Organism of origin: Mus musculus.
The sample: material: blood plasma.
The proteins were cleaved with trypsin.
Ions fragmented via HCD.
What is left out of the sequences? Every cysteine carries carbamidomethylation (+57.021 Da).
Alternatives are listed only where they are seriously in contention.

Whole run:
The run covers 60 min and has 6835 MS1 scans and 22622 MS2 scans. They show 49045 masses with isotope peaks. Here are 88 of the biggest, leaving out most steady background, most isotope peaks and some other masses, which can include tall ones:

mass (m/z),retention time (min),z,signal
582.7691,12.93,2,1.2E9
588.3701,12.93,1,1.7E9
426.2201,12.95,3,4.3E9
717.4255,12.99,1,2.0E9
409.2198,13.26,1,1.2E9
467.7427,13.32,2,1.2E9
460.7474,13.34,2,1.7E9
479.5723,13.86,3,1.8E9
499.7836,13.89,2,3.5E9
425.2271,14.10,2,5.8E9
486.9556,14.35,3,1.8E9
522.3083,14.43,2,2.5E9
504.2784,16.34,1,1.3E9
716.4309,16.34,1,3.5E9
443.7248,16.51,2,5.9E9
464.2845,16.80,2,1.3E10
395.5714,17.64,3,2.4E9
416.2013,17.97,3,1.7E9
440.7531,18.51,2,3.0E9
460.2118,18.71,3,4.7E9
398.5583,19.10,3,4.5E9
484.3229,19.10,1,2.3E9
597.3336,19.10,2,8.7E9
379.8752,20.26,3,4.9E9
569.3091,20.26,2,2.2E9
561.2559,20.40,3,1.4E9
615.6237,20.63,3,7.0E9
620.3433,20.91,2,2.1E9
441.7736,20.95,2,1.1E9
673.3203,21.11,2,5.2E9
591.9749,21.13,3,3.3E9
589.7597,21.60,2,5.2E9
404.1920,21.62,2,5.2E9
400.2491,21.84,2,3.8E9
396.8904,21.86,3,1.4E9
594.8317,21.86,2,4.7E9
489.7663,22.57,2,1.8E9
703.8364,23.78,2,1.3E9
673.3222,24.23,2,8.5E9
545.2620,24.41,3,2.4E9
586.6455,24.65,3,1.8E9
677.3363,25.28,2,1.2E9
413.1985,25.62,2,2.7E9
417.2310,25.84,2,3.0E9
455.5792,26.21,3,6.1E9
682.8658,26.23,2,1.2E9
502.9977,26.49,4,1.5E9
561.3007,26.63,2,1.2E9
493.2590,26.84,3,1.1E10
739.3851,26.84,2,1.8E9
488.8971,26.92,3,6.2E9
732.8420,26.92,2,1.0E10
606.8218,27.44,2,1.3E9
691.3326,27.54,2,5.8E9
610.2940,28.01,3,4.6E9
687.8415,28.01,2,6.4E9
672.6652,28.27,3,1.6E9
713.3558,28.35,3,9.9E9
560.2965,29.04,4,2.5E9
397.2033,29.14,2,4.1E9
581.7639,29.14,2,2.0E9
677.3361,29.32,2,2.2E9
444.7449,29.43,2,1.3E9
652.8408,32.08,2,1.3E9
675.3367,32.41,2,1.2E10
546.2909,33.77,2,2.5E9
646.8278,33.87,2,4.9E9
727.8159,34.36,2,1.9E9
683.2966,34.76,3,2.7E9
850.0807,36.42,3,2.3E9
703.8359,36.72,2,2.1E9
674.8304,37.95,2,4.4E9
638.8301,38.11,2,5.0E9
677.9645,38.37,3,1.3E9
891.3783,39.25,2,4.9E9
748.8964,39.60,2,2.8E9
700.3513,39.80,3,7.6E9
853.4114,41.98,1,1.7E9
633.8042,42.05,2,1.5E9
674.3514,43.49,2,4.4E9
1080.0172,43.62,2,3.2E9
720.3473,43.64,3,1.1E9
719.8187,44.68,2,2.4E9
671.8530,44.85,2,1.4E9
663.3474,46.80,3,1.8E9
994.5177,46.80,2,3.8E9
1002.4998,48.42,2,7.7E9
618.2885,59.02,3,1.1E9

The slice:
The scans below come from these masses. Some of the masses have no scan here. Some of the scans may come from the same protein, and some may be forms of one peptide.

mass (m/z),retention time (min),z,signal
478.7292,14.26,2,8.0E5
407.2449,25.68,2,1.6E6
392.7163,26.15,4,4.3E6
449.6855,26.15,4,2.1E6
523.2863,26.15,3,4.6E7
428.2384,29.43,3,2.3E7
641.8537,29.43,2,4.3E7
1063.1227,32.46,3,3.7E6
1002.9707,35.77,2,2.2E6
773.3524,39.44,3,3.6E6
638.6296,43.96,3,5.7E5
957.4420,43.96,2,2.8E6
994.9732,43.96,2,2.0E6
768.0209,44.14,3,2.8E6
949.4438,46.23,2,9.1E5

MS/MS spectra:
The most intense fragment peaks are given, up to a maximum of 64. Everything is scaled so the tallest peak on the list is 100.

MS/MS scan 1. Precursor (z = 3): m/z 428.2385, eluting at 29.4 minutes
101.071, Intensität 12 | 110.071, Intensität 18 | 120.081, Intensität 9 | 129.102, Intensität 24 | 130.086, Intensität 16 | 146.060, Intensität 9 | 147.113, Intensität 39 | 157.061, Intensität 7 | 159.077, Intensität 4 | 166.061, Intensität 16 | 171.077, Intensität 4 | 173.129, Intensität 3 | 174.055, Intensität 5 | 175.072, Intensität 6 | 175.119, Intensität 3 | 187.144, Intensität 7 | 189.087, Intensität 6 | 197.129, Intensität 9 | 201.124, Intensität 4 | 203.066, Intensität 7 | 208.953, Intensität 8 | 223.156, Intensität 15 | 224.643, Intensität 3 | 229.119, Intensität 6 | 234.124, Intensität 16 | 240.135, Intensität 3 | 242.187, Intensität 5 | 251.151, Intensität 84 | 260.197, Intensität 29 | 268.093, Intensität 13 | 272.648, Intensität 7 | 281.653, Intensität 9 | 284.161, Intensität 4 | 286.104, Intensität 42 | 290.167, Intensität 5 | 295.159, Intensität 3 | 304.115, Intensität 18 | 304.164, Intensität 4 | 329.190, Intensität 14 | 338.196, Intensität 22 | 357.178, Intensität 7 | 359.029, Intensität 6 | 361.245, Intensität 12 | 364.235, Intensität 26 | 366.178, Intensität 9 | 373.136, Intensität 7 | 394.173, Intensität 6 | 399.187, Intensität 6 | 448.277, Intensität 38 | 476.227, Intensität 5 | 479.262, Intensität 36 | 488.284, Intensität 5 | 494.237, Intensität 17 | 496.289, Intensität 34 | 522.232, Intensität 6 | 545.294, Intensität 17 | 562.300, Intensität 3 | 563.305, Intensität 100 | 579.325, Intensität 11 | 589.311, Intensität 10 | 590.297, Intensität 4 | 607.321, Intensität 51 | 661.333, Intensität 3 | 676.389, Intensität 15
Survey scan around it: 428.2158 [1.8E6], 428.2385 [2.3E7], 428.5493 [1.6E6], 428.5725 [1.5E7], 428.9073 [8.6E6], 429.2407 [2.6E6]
Ion assignments:
- y1+, 147.113
- y2+, 260.197
- y3+, 361.245
- y4+, 448.277
- y4++, 224.643
- y5+, 563.305
- y6+, 676.389
- b2+, 251.151
- b3+, 364.235
- b4+, 479.262
- b4++, 240.135
- b5+, 607.321
- b5++, 304.164
- y1-H2O+, 129.102
- y1-NH3+, 130.086
- y2-H2O+, 242.187
- y5-H2O+, 545.294
- b5-H2O+, 589.311
- b5-NH3+, 590.297
- b5-H2O++, 295.159
- a2+, 223.156
- a5+, 579.325
- ST-H2O internal, 171.077
- DS-CO internal, 175.072
- ST internal, 189.087
- ID-CO internal, 201.124
- DS internal, 203.066
- ID internal, 229.119
- DST-H2O internal, 286.104
- DST internal, 304.115
- IDQ internal, 357.178
- HID internal, 366.178
- HIDQ internal, 494.237
- immonium Q, 101.071
- immonium H, 110.071
Rank 1: LHIDQIDSTLK, probability 99%

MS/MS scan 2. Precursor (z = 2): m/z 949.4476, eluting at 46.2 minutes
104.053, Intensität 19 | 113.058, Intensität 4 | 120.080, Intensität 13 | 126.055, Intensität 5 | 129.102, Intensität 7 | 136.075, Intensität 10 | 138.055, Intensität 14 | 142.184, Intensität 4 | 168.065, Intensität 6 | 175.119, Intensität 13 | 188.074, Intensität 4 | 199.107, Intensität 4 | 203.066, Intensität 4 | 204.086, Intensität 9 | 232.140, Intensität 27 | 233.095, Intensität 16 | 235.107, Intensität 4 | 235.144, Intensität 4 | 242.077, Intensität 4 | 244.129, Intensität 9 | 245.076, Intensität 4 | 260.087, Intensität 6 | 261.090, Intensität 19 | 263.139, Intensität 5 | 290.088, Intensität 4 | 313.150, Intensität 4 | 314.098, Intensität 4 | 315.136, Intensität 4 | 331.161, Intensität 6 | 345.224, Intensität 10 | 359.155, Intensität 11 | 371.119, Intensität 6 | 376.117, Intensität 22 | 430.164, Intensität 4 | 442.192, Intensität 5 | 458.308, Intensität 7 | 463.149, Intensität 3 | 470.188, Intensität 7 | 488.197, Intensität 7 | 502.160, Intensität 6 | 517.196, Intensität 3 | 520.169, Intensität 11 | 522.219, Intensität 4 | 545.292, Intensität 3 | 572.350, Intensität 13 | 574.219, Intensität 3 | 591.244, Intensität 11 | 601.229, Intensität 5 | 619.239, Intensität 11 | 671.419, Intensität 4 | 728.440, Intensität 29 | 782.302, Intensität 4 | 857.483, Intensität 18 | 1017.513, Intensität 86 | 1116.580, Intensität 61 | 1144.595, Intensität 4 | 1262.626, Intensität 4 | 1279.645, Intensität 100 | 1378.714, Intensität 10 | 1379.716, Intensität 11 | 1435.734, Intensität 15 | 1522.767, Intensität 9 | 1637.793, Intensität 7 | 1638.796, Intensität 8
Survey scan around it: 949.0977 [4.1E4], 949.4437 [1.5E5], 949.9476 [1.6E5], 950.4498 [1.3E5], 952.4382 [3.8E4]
Ion assignments:
- y1+, 175.119
- y2+, 232.140
- y3+, 345.224
- y4+, 458.308
- y5+, 572.350
- y6+, 671.419
- y7+, 728.440
- y8+, 857.483
- y9+, 1017.513
- y10+, 1116.580
- y11+, 1279.645
- y12+, 1378.714
- y13+, 1435.734
- y14+, 1522.767
- y15+, 1637.793
- b2+, 261.090
- b3+, 376.117
- b4+, 463.149
- b5+, 520.169
- b6+, 619.239
- b7+, 782.302
- y11-NH3+, 1262.626
- b5-H2O+, 502.160
- b6-H2O+, 601.229
- a2+, 233.095
- a6+, 591.244
- DS internal, 203.066
- VY-CO internal, 235.144
- DSG-H2O internal, 242.077
- SGV internal, 244.129
- ED internal, 245.076
- DSG internal, 260.087
- VY internal, 263.139
- DSGV internal, 359.155
- immonium M, 104.053
- immonium Y, 136.075
- y12+ isotope, 1379.716
- y15+ isotope, 1638.796
Rank 1: MEDSGVYVCEGVNLIGR, probability 99%

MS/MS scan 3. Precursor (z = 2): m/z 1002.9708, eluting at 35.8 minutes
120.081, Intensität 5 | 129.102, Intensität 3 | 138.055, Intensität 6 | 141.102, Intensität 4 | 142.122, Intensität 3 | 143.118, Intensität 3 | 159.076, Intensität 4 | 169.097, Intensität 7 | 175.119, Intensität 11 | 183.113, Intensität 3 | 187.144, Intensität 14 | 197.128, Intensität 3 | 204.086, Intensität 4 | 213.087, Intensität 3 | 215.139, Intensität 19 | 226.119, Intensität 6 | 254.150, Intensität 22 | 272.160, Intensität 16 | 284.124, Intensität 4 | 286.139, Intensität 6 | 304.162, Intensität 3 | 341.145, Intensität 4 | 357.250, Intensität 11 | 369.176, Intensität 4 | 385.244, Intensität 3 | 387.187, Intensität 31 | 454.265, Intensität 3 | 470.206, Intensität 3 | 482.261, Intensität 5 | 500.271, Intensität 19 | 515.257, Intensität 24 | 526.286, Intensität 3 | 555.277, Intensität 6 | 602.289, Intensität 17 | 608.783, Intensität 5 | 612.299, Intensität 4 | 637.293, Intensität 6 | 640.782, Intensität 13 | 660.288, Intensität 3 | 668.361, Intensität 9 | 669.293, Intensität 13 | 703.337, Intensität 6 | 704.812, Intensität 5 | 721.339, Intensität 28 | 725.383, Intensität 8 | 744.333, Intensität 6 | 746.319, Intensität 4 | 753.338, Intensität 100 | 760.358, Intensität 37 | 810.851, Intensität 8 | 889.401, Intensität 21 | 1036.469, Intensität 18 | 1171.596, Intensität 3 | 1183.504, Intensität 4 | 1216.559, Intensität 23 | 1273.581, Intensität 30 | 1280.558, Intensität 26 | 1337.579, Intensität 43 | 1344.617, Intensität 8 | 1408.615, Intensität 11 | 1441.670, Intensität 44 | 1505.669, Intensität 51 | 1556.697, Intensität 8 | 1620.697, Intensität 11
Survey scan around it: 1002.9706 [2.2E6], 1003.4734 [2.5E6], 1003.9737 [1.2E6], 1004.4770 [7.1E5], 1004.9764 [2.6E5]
Ion assignments:
- y1+, 175.119
- y2+, 304.162
- y4+, 515.257
- y5+, 602.289
- y6+, 703.337
- y7+, 760.358
- y8+, 889.401
- y9+, 1036.469
- y10+, 1183.504
- y11+, 1280.558
- y11++, 640.782
- y12+, 1337.579
- y12++, 669.293
- y13+, 1408.615
- y13++, 704.812
- y14+, 1505.669
- y14++, 753.338
- y15+, 1620.697
- y15++, 810.851
- b2+, 215.139
- b3+, 272.160
- b4+, 385.244
- b5+, 500.271
- b7+, 668.361
- b8+, 725.383
- y11-CH4SO+, 1216.559
- y11-CH4SO++, 608.783
- y12-CH4SO+, 1273.581
- y12-CH4SO++, 637.293
- y12-H2O++, 660.288
- y13-CH4SO+, 1344.617
- y14-CH4SO+, 1441.670
- y14-CH4SO++, 721.339
- y14-H2O++, 744.333
- y15-CH4SO+, 1556.697
- b2-H2O+, 197.128
- b3-H2O+, 254.150
- b5-H2O+, 482.261
- a2+, 187.144
- a4+, 357.250
- PA-CO internal, 141.102
- TG internal, 159.076
- PA internal, 169.097
- DP internal, 213.087
- PAG internal, 226.119
- DPA internal, 284.124
- GLD internal, 286.139
- PNE internal, 341.145
- TGLD internal, 387.187
- PAGPM[Oxidation] internal, 470.206
- immonium F, 120.081
Rank 1: ITGLDPAGPM[Oxidation]FEGTSPNER, probability 99%

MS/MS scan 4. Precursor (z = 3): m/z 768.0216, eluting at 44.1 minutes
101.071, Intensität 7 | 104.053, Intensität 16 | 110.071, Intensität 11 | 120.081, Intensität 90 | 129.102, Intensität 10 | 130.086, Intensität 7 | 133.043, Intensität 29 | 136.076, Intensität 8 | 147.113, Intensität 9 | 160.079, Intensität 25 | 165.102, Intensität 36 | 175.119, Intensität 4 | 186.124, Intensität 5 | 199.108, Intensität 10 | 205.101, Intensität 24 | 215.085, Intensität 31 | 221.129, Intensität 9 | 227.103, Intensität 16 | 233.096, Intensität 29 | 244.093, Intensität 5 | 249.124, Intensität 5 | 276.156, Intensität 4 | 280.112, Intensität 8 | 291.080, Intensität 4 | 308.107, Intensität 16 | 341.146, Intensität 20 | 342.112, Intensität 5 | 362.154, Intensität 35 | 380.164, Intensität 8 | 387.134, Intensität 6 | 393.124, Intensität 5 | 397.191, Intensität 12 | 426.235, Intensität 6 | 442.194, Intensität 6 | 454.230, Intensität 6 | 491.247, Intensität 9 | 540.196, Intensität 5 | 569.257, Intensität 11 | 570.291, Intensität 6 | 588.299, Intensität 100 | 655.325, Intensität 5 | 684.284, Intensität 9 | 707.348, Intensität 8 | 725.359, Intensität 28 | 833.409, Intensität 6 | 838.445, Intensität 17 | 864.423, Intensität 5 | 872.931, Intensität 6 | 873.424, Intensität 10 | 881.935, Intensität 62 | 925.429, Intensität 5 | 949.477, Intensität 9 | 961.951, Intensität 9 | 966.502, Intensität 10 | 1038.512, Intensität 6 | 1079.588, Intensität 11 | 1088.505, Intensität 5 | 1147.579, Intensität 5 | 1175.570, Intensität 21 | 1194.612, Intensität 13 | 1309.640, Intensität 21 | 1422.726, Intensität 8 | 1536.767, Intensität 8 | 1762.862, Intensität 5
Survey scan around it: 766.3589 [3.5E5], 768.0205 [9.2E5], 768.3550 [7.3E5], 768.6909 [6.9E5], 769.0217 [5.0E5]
Ion assignments:
- y1+, 147.113
- y2+, 276.156
- y4+, 491.247
- y5+, 588.299
- y6+, 725.359
- y7+, 838.445
- y8+, 966.502
- y9+, 1079.588
- y10+, 1194.612
- y11+, 1309.640
- y11++, 655.325
- y12+, 1422.726
- y13+, 1536.767
- y14++, 833.409
- y15+, 1762.862
- y15++, 881.935
- y16++, 961.951
- b2+, 233.096
- b3+, 380.164
- b4+, 540.196
- y1-H2O+, 129.102
- y1-NH3+, 130.086
- y5-H2O+, 570.291
- y6-H2O+, 707.348
- y8-NH3+, 949.477
- y15-H2O++, 872.931
- y15-NH3++, 873.424
- b2-H2O+, 215.085
- b3-H2O+, 362.154
- a2+, 205.101
- PE-CO internal, 199.108
- TF-CO internal, 221.129
- PE internal, 227.103
- EN internal, 244.093
- TF internal, 249.124
- FC-CO internal, 280.112
- FC internal, 308.107
- PEN internal, 341.146
- CPE internal, 387.134
- PSQE internal, 442.194
- PENL internal, 454.230
- PENLD internal, 569.257
- PENLDD internal, 684.284
- immonium Q, 101.071
- immonium M, 104.053
- immonium H, 110.071
- immonium F, 120.081
- immonium C(cam), 133.043
Rank 1: MTFCPENLDDLQLHPSQEK, probability 99%

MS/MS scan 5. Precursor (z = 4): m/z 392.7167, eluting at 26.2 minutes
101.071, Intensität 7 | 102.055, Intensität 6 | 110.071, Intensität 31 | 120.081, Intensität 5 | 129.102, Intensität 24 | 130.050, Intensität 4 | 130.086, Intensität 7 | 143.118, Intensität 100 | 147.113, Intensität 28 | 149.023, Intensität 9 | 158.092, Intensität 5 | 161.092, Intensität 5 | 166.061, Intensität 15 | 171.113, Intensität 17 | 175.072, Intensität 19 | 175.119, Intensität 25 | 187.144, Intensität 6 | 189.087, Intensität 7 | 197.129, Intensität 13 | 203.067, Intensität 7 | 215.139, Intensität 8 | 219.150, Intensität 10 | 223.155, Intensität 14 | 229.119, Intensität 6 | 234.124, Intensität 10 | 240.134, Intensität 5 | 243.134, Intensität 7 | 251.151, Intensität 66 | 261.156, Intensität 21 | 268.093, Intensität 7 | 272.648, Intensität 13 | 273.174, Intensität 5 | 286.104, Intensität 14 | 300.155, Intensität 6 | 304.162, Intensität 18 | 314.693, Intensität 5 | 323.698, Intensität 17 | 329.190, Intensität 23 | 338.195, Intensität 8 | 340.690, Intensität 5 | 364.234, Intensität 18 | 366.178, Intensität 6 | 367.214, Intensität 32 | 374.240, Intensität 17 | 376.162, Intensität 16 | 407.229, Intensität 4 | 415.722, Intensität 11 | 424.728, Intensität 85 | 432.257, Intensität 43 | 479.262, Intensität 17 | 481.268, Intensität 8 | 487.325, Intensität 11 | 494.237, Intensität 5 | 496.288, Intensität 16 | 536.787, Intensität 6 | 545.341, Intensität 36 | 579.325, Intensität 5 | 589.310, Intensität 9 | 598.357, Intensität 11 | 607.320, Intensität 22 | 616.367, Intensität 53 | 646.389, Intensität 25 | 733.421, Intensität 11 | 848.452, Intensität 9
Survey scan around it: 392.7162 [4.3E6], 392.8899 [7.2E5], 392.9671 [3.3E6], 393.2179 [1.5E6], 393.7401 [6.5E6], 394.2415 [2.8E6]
Against scan 1, the neutral mass is about 285.14 Da heavier. Shared peaks include that scan's b2+, b3+, b4+, b4++ and b5+. Moved by the same mass, divided by the ion's charge: scan 1's y1+ to 432.257 (y3+ here), y2+ to 545.341 (y4+ here), y3+ to 646.389 (y5+ here), y4+ to 733.421 (y6+ here), y4++ to 367.214 (y6++ here).
Ion assignments:
- y1+, 175.119
- y2+, 304.162
- y3+, 432.257
- y4+, 545.341
- y4++, 273.174
- y5+, 646.389
- y5++, 323.698
- y6+, 733.421
- y6++, 367.214
- y7+, 848.452
- y7++, 424.728
- y8++, 481.268
- b2+, 251.151
- b3+, 364.234
- b4+, 479.262
- b4++, 240.134
- b5+, 607.320
- y1-NH3+, 158.092
- y5-H2O++, 314.693
- y7-H2O++, 415.722
- y9-NH3++, 536.787
- b5-H2O+, 589.310
- a2+, 223.155
- a5+, 579.325
- ST-CO internal, 161.092
- DS-CO internal, 175.072
- TL-CO internal, 187.144
- ST internal, 189.087
- TL-H2O internal, 197.129
- DS internal, 203.067
- TL internal, 215.139
- ID internal, 229.119
- HID internal, 366.178
- HIDQ internal, 494.237
- immonium Q, 101.071
- immonium E, 102.055
- immonium H, 110.071
Rank 1: LHIDQIDSTLKER, probability 99%

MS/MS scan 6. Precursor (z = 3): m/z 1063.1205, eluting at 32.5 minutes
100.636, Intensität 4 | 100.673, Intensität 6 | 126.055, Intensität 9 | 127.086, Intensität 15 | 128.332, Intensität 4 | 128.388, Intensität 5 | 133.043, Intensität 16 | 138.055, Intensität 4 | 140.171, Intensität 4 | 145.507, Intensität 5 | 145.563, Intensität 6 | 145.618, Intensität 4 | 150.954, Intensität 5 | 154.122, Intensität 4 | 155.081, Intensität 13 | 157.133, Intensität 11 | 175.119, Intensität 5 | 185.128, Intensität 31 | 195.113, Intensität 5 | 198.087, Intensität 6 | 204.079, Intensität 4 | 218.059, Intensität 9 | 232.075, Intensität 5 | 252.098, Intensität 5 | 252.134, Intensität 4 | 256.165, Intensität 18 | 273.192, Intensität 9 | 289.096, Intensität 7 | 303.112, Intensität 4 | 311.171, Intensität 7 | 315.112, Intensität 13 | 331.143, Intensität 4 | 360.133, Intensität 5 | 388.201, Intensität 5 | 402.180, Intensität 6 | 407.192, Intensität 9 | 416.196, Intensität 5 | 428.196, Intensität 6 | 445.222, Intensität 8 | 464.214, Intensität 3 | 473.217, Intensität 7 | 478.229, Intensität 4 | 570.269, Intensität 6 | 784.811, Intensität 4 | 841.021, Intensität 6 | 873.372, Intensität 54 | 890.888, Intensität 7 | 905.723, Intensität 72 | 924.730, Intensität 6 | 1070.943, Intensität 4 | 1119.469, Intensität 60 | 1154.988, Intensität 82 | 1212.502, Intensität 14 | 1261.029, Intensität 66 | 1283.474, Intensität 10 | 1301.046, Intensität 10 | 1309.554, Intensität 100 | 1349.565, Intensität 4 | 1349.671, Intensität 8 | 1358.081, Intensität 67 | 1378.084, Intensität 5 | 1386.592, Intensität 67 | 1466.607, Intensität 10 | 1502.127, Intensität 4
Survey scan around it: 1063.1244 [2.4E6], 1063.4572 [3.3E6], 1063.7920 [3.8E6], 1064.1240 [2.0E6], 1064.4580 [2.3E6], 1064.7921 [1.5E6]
Ion assignments:
- y1+, 175.119
- y11+, 1283.474
- y13++, 784.811
- y15++, 890.888
- y18++, 1070.943
- y19++, 1119.469
- y20++, 1154.988
- y21++, 1212.502
- y22++, 1261.029
- y23++, 1309.554
- y24++, 1358.081
- y25++, 1386.592
- y26++, 1466.607
- y27++, 1502.127
- b2+, 185.128
- b3+, 256.165
- b4+, 416.196
- b5+, 473.217
- b6+, 570.269
- y23-NH3++, 1301.046
- y24-NH3++, 1349.565
- y25-NH3++, 1378.084
- a2+, 157.133
- a4+, 388.201
- a5+, 445.222
- GP-CO internal, 127.086
- GP internal, 155.081
- PP internal, 195.113
- AC-CO internal, 204.079
- CG internal, 218.059
- AC internal, 232.075
- GPP internal, 252.134
- ACG internal, 289.096
- AAC internal, 303.112
- CGP internal, 315.112
- VCA internal, 331.143
- AACG internal, 360.133
- PPPD internal, 407.192
- PPPDA internal, 478.229
- immonium C(cam), 133.043
Rank 1: LAACGPPPDAPCAELVREPGCGCCSVCAR, probability 90%

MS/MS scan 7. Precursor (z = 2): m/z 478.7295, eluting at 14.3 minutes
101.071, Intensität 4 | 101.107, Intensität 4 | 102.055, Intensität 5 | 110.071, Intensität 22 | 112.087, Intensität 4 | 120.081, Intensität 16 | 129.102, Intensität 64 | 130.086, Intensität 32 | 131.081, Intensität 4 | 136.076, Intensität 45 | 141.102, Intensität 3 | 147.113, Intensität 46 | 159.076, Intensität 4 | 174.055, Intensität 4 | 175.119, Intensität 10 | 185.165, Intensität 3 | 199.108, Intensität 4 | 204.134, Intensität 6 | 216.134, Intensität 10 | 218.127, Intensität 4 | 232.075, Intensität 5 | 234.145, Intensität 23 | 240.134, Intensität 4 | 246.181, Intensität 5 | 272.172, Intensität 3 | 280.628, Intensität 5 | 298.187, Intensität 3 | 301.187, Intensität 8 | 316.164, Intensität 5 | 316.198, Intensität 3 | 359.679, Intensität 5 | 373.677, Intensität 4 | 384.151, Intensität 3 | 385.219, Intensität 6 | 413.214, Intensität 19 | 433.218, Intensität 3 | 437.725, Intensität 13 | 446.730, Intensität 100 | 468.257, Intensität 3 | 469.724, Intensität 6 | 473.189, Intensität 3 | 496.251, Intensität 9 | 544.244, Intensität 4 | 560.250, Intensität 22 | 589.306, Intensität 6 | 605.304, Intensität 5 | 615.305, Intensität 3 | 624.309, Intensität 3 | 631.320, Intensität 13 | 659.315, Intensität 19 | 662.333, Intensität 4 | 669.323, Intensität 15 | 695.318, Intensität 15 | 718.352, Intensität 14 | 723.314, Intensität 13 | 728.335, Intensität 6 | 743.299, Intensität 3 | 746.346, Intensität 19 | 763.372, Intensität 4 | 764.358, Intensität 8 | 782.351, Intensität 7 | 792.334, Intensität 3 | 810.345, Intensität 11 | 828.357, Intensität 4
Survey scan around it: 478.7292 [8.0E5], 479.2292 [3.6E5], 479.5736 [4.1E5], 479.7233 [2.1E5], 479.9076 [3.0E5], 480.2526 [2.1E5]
Ion assignments:
- y1+, 147.113
- y2+, 234.145
- y4+, 544.244
- b2+, 298.187
- b3+, 413.214
- b4+, 560.250
- b4++, 280.628
- b5+, 723.314
- b6+, 810.345
- y1-H2O+, 129.102
- y1-NH3+, 130.086
- y2-H2O+, 216.134
- b4-CH4SO+, 496.251
- b5-CH4SO+, 659.315
- b6-CH4SO+, 746.346
- b6-H2O+, 792.334
- a3+, 385.219
- a5+, 695.318
- a6+, 782.351
- prec-CH4SO++, 446.730
- prec-H2O++, 469.724
- immonium K, 101.107
- immonium R-NH3, 112.087
- immonium Y, 136.076
Rank 1: [Formyl]-LRDM[Oxidation]YSK, probability 85%

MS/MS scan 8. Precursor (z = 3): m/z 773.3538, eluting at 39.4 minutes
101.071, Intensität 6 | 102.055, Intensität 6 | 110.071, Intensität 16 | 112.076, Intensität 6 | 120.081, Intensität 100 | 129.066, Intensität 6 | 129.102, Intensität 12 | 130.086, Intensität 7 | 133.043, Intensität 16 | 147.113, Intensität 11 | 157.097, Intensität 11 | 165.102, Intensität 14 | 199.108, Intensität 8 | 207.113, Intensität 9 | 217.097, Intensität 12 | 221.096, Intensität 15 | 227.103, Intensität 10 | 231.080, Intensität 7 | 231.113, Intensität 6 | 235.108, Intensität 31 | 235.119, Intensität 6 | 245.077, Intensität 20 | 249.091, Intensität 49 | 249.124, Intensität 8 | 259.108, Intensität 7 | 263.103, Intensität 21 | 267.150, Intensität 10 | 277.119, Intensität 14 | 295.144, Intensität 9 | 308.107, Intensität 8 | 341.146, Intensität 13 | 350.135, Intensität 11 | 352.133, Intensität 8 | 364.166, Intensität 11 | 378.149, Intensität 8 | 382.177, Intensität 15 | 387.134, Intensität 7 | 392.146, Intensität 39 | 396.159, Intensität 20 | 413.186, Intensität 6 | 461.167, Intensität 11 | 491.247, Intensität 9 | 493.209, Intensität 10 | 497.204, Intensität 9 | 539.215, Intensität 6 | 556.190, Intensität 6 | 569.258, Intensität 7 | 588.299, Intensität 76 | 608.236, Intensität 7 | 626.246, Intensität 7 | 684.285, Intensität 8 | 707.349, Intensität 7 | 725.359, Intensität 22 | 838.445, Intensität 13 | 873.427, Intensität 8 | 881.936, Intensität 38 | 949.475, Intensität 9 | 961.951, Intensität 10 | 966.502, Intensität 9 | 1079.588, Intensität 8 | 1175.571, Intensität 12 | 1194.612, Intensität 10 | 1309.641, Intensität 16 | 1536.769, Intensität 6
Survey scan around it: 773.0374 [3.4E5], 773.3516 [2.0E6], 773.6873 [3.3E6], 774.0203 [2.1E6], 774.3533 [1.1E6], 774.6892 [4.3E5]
Relative to scan 4, this peptide measures about 16.00 Da heavier. Recurring here: that scan's y7+, y8+, y9+, y10+, y11+, y13+, y15++ and y16++. Moved by the same mass: that scan's b2+ to 249.091, b3+ to 396.159, b4+ to 556.190.
Ion assignments:
- y1+, 147.113
- y4+, 491.247
- y5+, 588.299
- y6+, 725.359
- y7+, 838.445
- y8+, 966.502
- y9+, 1079.588
- y10+, 1194.612
- y11+, 1309.641
- y13+, 1536.769
- y15++, 881.936
- y16++, 961.951
- b2+, 249.091
- b3+, 396.159
- b4+, 556.190
- y1-H2O+, 129.102
- y1-NH3+, 130.086
- y6-H2O+, 707.349
- y8-NH3+, 949.475
- y15-NH3++, 873.427
- b2-H2O+, 231.080
- b3-H2O+, 378.149
- a2+, 221.096
- PE-CO internal, 199.108
- PE internal, 227.103
- TF-H2O internal, 231.113
- HP internal, 235.119
- TF internal, 249.124
- FC internal, 308.107
- PEN internal, 341.146
- CPE internal, 387.134
- PENLD internal, 569.258
- PENLDD internal, 684.285
- immonium Q, 101.071
- immonium E, 102.055
- immonium H, 110.071
- immonium F, 120.081
- immonium C(cam), 133.043
Rank 1: M[Oxidation]TFCPENLDDLQLHPSQEK, probability 99%

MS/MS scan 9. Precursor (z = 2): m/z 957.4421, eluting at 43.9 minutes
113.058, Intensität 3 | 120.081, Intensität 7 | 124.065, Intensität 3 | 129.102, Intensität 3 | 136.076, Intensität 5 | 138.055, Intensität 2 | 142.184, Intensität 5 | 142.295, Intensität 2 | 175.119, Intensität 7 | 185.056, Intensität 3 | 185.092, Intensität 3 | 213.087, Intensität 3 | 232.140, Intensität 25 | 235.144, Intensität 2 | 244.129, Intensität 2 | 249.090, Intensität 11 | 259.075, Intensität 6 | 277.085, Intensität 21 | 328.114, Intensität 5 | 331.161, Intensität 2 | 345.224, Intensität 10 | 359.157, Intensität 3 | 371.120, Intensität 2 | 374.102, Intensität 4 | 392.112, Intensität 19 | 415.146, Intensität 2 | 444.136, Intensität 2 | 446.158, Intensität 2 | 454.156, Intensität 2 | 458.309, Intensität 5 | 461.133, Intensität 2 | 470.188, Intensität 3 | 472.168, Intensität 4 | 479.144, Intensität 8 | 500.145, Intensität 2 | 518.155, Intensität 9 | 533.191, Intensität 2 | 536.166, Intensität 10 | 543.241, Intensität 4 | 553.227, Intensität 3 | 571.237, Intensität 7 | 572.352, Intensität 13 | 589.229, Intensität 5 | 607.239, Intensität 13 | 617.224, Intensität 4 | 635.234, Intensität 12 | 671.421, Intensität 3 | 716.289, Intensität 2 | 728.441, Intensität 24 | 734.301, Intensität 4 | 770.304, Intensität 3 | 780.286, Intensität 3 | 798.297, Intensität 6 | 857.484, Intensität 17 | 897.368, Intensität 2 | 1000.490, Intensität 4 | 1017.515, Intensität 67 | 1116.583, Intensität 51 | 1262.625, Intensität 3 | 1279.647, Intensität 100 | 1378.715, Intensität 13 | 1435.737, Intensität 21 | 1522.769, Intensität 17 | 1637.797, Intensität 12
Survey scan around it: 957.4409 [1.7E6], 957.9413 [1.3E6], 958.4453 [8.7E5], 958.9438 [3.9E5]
Compared with scan 2, the neutral mass is about 15.99 Da heavier. Recurring here: that scan's y8+, y9+, y10+, y11+, y12+, y13+, y14+ and y15+. Shifted by that mass: scan 2's b2+ to 277.085, b3+ to 392.112, b4+ to 479.144, b5+ to 536.166, b6+ to 635.234.
Ion assignments:
- y1+, 175.119
- y2+, 232.140
- y3+, 345.224
- y4+, 458.309
- y5+, 572.352
- y6+, 671.421
- y7+, 728.441
- y8+, 857.484
- y9+, 1017.515
- y10+, 1116.583
- y11+, 1279.647
- y12+, 1378.715
- y13+, 1435.737
- y14+, 1522.769
- y15+, 1637.797
- b2+, 277.085
- b3+, 392.112
- b4+, 479.144
- b5+, 536.166
- b6+, 635.234
- b7+, 798.297
- b8+, 897.368
- y9-NH3+, 1000.490
- y11-NH3+, 1262.625
- b2-CH4SO+, 213.087
- b2-H2O+, 259.075
- b3-CH4SO+, 328.114
- b3-H2O+, 374.102
- b4-CH4SO+, 415.146
- b4-H2O+, 461.133
- b5-CH4SO+, 472.168
- b5-H2O+, 518.155
- b6-CH4SO+, 571.237
- b6-H2O+, 617.224
- b7-CH4SO+, 734.301
- b7-H2O+, 780.286
- a2+, 249.090
- a6+, 607.239
- a7+, 770.304
- SGV internal, 244.129
- DSGV internal, 359.157
- immonium Y, 136.076
Rank 1: M[Oxidation]EDSGVYVCEGVNLIGR, probability 99%

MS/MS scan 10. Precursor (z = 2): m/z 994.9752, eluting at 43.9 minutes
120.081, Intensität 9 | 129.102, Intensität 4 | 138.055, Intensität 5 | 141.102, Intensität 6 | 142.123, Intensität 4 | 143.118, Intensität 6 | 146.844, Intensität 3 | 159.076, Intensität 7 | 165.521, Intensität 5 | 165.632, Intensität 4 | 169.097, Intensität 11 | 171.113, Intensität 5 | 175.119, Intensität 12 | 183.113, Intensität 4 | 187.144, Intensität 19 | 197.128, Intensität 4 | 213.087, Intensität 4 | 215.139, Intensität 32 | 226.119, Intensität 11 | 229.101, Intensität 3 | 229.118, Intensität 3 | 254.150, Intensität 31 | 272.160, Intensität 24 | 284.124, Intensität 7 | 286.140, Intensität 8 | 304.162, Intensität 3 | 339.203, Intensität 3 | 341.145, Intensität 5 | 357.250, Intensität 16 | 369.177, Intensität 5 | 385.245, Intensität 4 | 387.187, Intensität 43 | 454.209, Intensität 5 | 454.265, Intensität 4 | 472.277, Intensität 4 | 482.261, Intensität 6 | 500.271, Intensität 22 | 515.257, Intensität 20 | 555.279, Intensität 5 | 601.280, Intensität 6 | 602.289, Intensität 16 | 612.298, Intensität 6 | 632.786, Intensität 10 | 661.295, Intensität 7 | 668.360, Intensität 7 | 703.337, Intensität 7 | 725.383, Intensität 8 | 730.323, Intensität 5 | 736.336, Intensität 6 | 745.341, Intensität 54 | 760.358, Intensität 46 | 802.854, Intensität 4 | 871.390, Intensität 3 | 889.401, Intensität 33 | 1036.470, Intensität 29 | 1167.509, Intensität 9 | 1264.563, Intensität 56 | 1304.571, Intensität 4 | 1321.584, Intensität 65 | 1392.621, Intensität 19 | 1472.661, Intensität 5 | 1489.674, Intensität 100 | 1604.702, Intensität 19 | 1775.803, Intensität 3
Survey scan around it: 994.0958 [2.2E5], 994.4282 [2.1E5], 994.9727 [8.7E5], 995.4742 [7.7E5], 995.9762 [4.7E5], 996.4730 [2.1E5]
Compared with scan 3, this peptide measures about 15.99 Da lighter. The peaks in common include scan 3's y1+, y2+, y4+, y5+, y6+, y7+, y8+ and y9+. Shifted by that mass, divided by the ion's charge: that scan's y10+ to 1167.509, y11+ to 1264.563, y11++ to 632.786, y12+ to 1321.584, y12++ to 661.295.
Ion assignments:
- y1+, 175.119
- y2+, 304.162
- y4+, 515.257
- y5+, 602.289
- y6+, 703.337
- y7+, 760.358
- y8+, 889.401
- y9+, 1036.470
- y10+, 1167.509
- y11+, 1264.563
- y11++, 632.786
- y12+, 1321.584
- y12++, 661.295
- y13+, 1392.621
- y14+, 1489.674
- y14++, 745.341
- y15+, 1604.702
- y15++, 802.854
- b2+, 215.139
- b3+, 272.160
- b4+, 385.245
- b5+, 500.271
- b7+, 668.360
- b8+, 725.383
- y8-H2O+, 871.390
- y14-NH3+, 1472.661
- y14-H2O++, 736.336
- b2-H2O+, 197.128
- b3-H2O+, 254.150
- b5-H2O+, 482.261
- a2+, 187.144
- a4+, 357.250
- a5+, 472.277
- PA-CO internal, 141.102
- GL-CO internal, 143.118
- TG internal, 159.076
- PA internal, 169.097
- GL internal, 171.113
- DP internal, 213.087
- PAG internal, 226.119
- PM internal, 229.101
- LD internal, 229.118
- DPA internal, 284.124
- GLD internal, 286.140
- PNE internal, 341.145
- TGLD internal, 387.187
- PAGPM internal, 454.209
- PAGPMF internal, 601.280
- immonium F, 120.081
Rank 1: ITGLDPAGPMFEGTSPNER, probability 99%

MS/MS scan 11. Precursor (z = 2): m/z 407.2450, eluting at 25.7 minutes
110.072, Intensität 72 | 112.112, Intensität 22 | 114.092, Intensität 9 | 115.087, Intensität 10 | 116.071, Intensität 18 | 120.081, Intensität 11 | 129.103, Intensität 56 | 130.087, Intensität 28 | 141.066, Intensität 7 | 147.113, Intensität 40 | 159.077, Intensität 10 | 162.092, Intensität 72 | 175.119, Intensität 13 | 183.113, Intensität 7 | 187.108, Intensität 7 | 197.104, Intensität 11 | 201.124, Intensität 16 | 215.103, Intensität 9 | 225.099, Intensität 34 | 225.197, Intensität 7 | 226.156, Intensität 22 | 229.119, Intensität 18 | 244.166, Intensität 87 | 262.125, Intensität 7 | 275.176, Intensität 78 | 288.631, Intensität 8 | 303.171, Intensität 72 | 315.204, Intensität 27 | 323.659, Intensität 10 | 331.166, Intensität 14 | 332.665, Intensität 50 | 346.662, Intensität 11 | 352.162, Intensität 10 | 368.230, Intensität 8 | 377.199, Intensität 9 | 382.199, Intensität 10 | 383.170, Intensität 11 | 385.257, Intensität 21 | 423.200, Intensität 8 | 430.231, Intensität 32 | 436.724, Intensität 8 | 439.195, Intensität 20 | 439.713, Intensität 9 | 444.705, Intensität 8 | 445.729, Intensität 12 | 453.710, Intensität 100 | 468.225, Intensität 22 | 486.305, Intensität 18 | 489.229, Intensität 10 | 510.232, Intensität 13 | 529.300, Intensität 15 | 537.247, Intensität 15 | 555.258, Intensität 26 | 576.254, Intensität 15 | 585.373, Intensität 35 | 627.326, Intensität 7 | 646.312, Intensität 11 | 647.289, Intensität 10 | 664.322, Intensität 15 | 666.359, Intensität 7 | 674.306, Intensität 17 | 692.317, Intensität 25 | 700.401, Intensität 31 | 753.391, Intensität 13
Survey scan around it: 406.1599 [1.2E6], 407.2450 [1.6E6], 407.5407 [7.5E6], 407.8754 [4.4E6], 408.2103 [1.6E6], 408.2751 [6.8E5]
Ion assignments:
- y1+, 175.119
- y3+, 385.257
- y4+, 486.305
- y5+, 585.373
- y6+, 700.401
- b2+, 229.119
- y3-NH3+, 368.230
- a2+, 201.124
Rank 1: LDVTPIR, probability 85%

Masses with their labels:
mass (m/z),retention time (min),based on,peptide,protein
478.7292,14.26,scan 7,[Formyl]-LRDM[Oxidation]YSK,Apoc2
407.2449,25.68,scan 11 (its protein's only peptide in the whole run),LDVTPIR,Adgrf5 (or a close relative) (rests on one peptide)
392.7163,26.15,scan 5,LHIDQIDSTLKER,Vcam1
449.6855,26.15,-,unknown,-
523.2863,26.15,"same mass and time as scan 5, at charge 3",LHIDQIDSTLKER,Vcam1
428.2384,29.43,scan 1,LHIDQIDSTLK,Vcam1
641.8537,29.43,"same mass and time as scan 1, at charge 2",LHIDQIDSTLK,Vcam1
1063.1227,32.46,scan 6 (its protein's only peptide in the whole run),LAACGPPPDAPCAELVREPGCGCCSVCAR,Igfbp2 (rests on one peptide)
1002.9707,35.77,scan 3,ITGLDPAGPM[Oxidation]FEGTSPNER,Lipc
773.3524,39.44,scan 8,M[Oxidation]TFCPENLDDLQLHPSQEK,Lipc
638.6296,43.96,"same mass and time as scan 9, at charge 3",M[Oxidation]EDSGVYVCEGVNLIGR,Vcam1
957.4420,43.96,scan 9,M[Oxidation]EDSGVYVCEGVNLIGR,Vcam1
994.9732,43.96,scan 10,ITGLDPAGPMFEGTSPNER,Lipc
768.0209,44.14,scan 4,MTFCPENLDDLQLHPSQEK,Lipc
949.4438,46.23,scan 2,MEDSGVYVCEGVNLIGR,Vcam1

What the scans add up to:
- Scans 1, 2, 5 and 9: 3 peptides of Vascular cell adhesion protein 1 (Vcam1, P29533). These scans cover residues 199-211 and 283-299 of its 739 residues.
- Scans 3, 4, 8 and 10: 2 peptides of Hepatic triacylglycerol lipase (Lipc, P27656). These scans cover residues 191-209 and 465-483 of its 510 residues.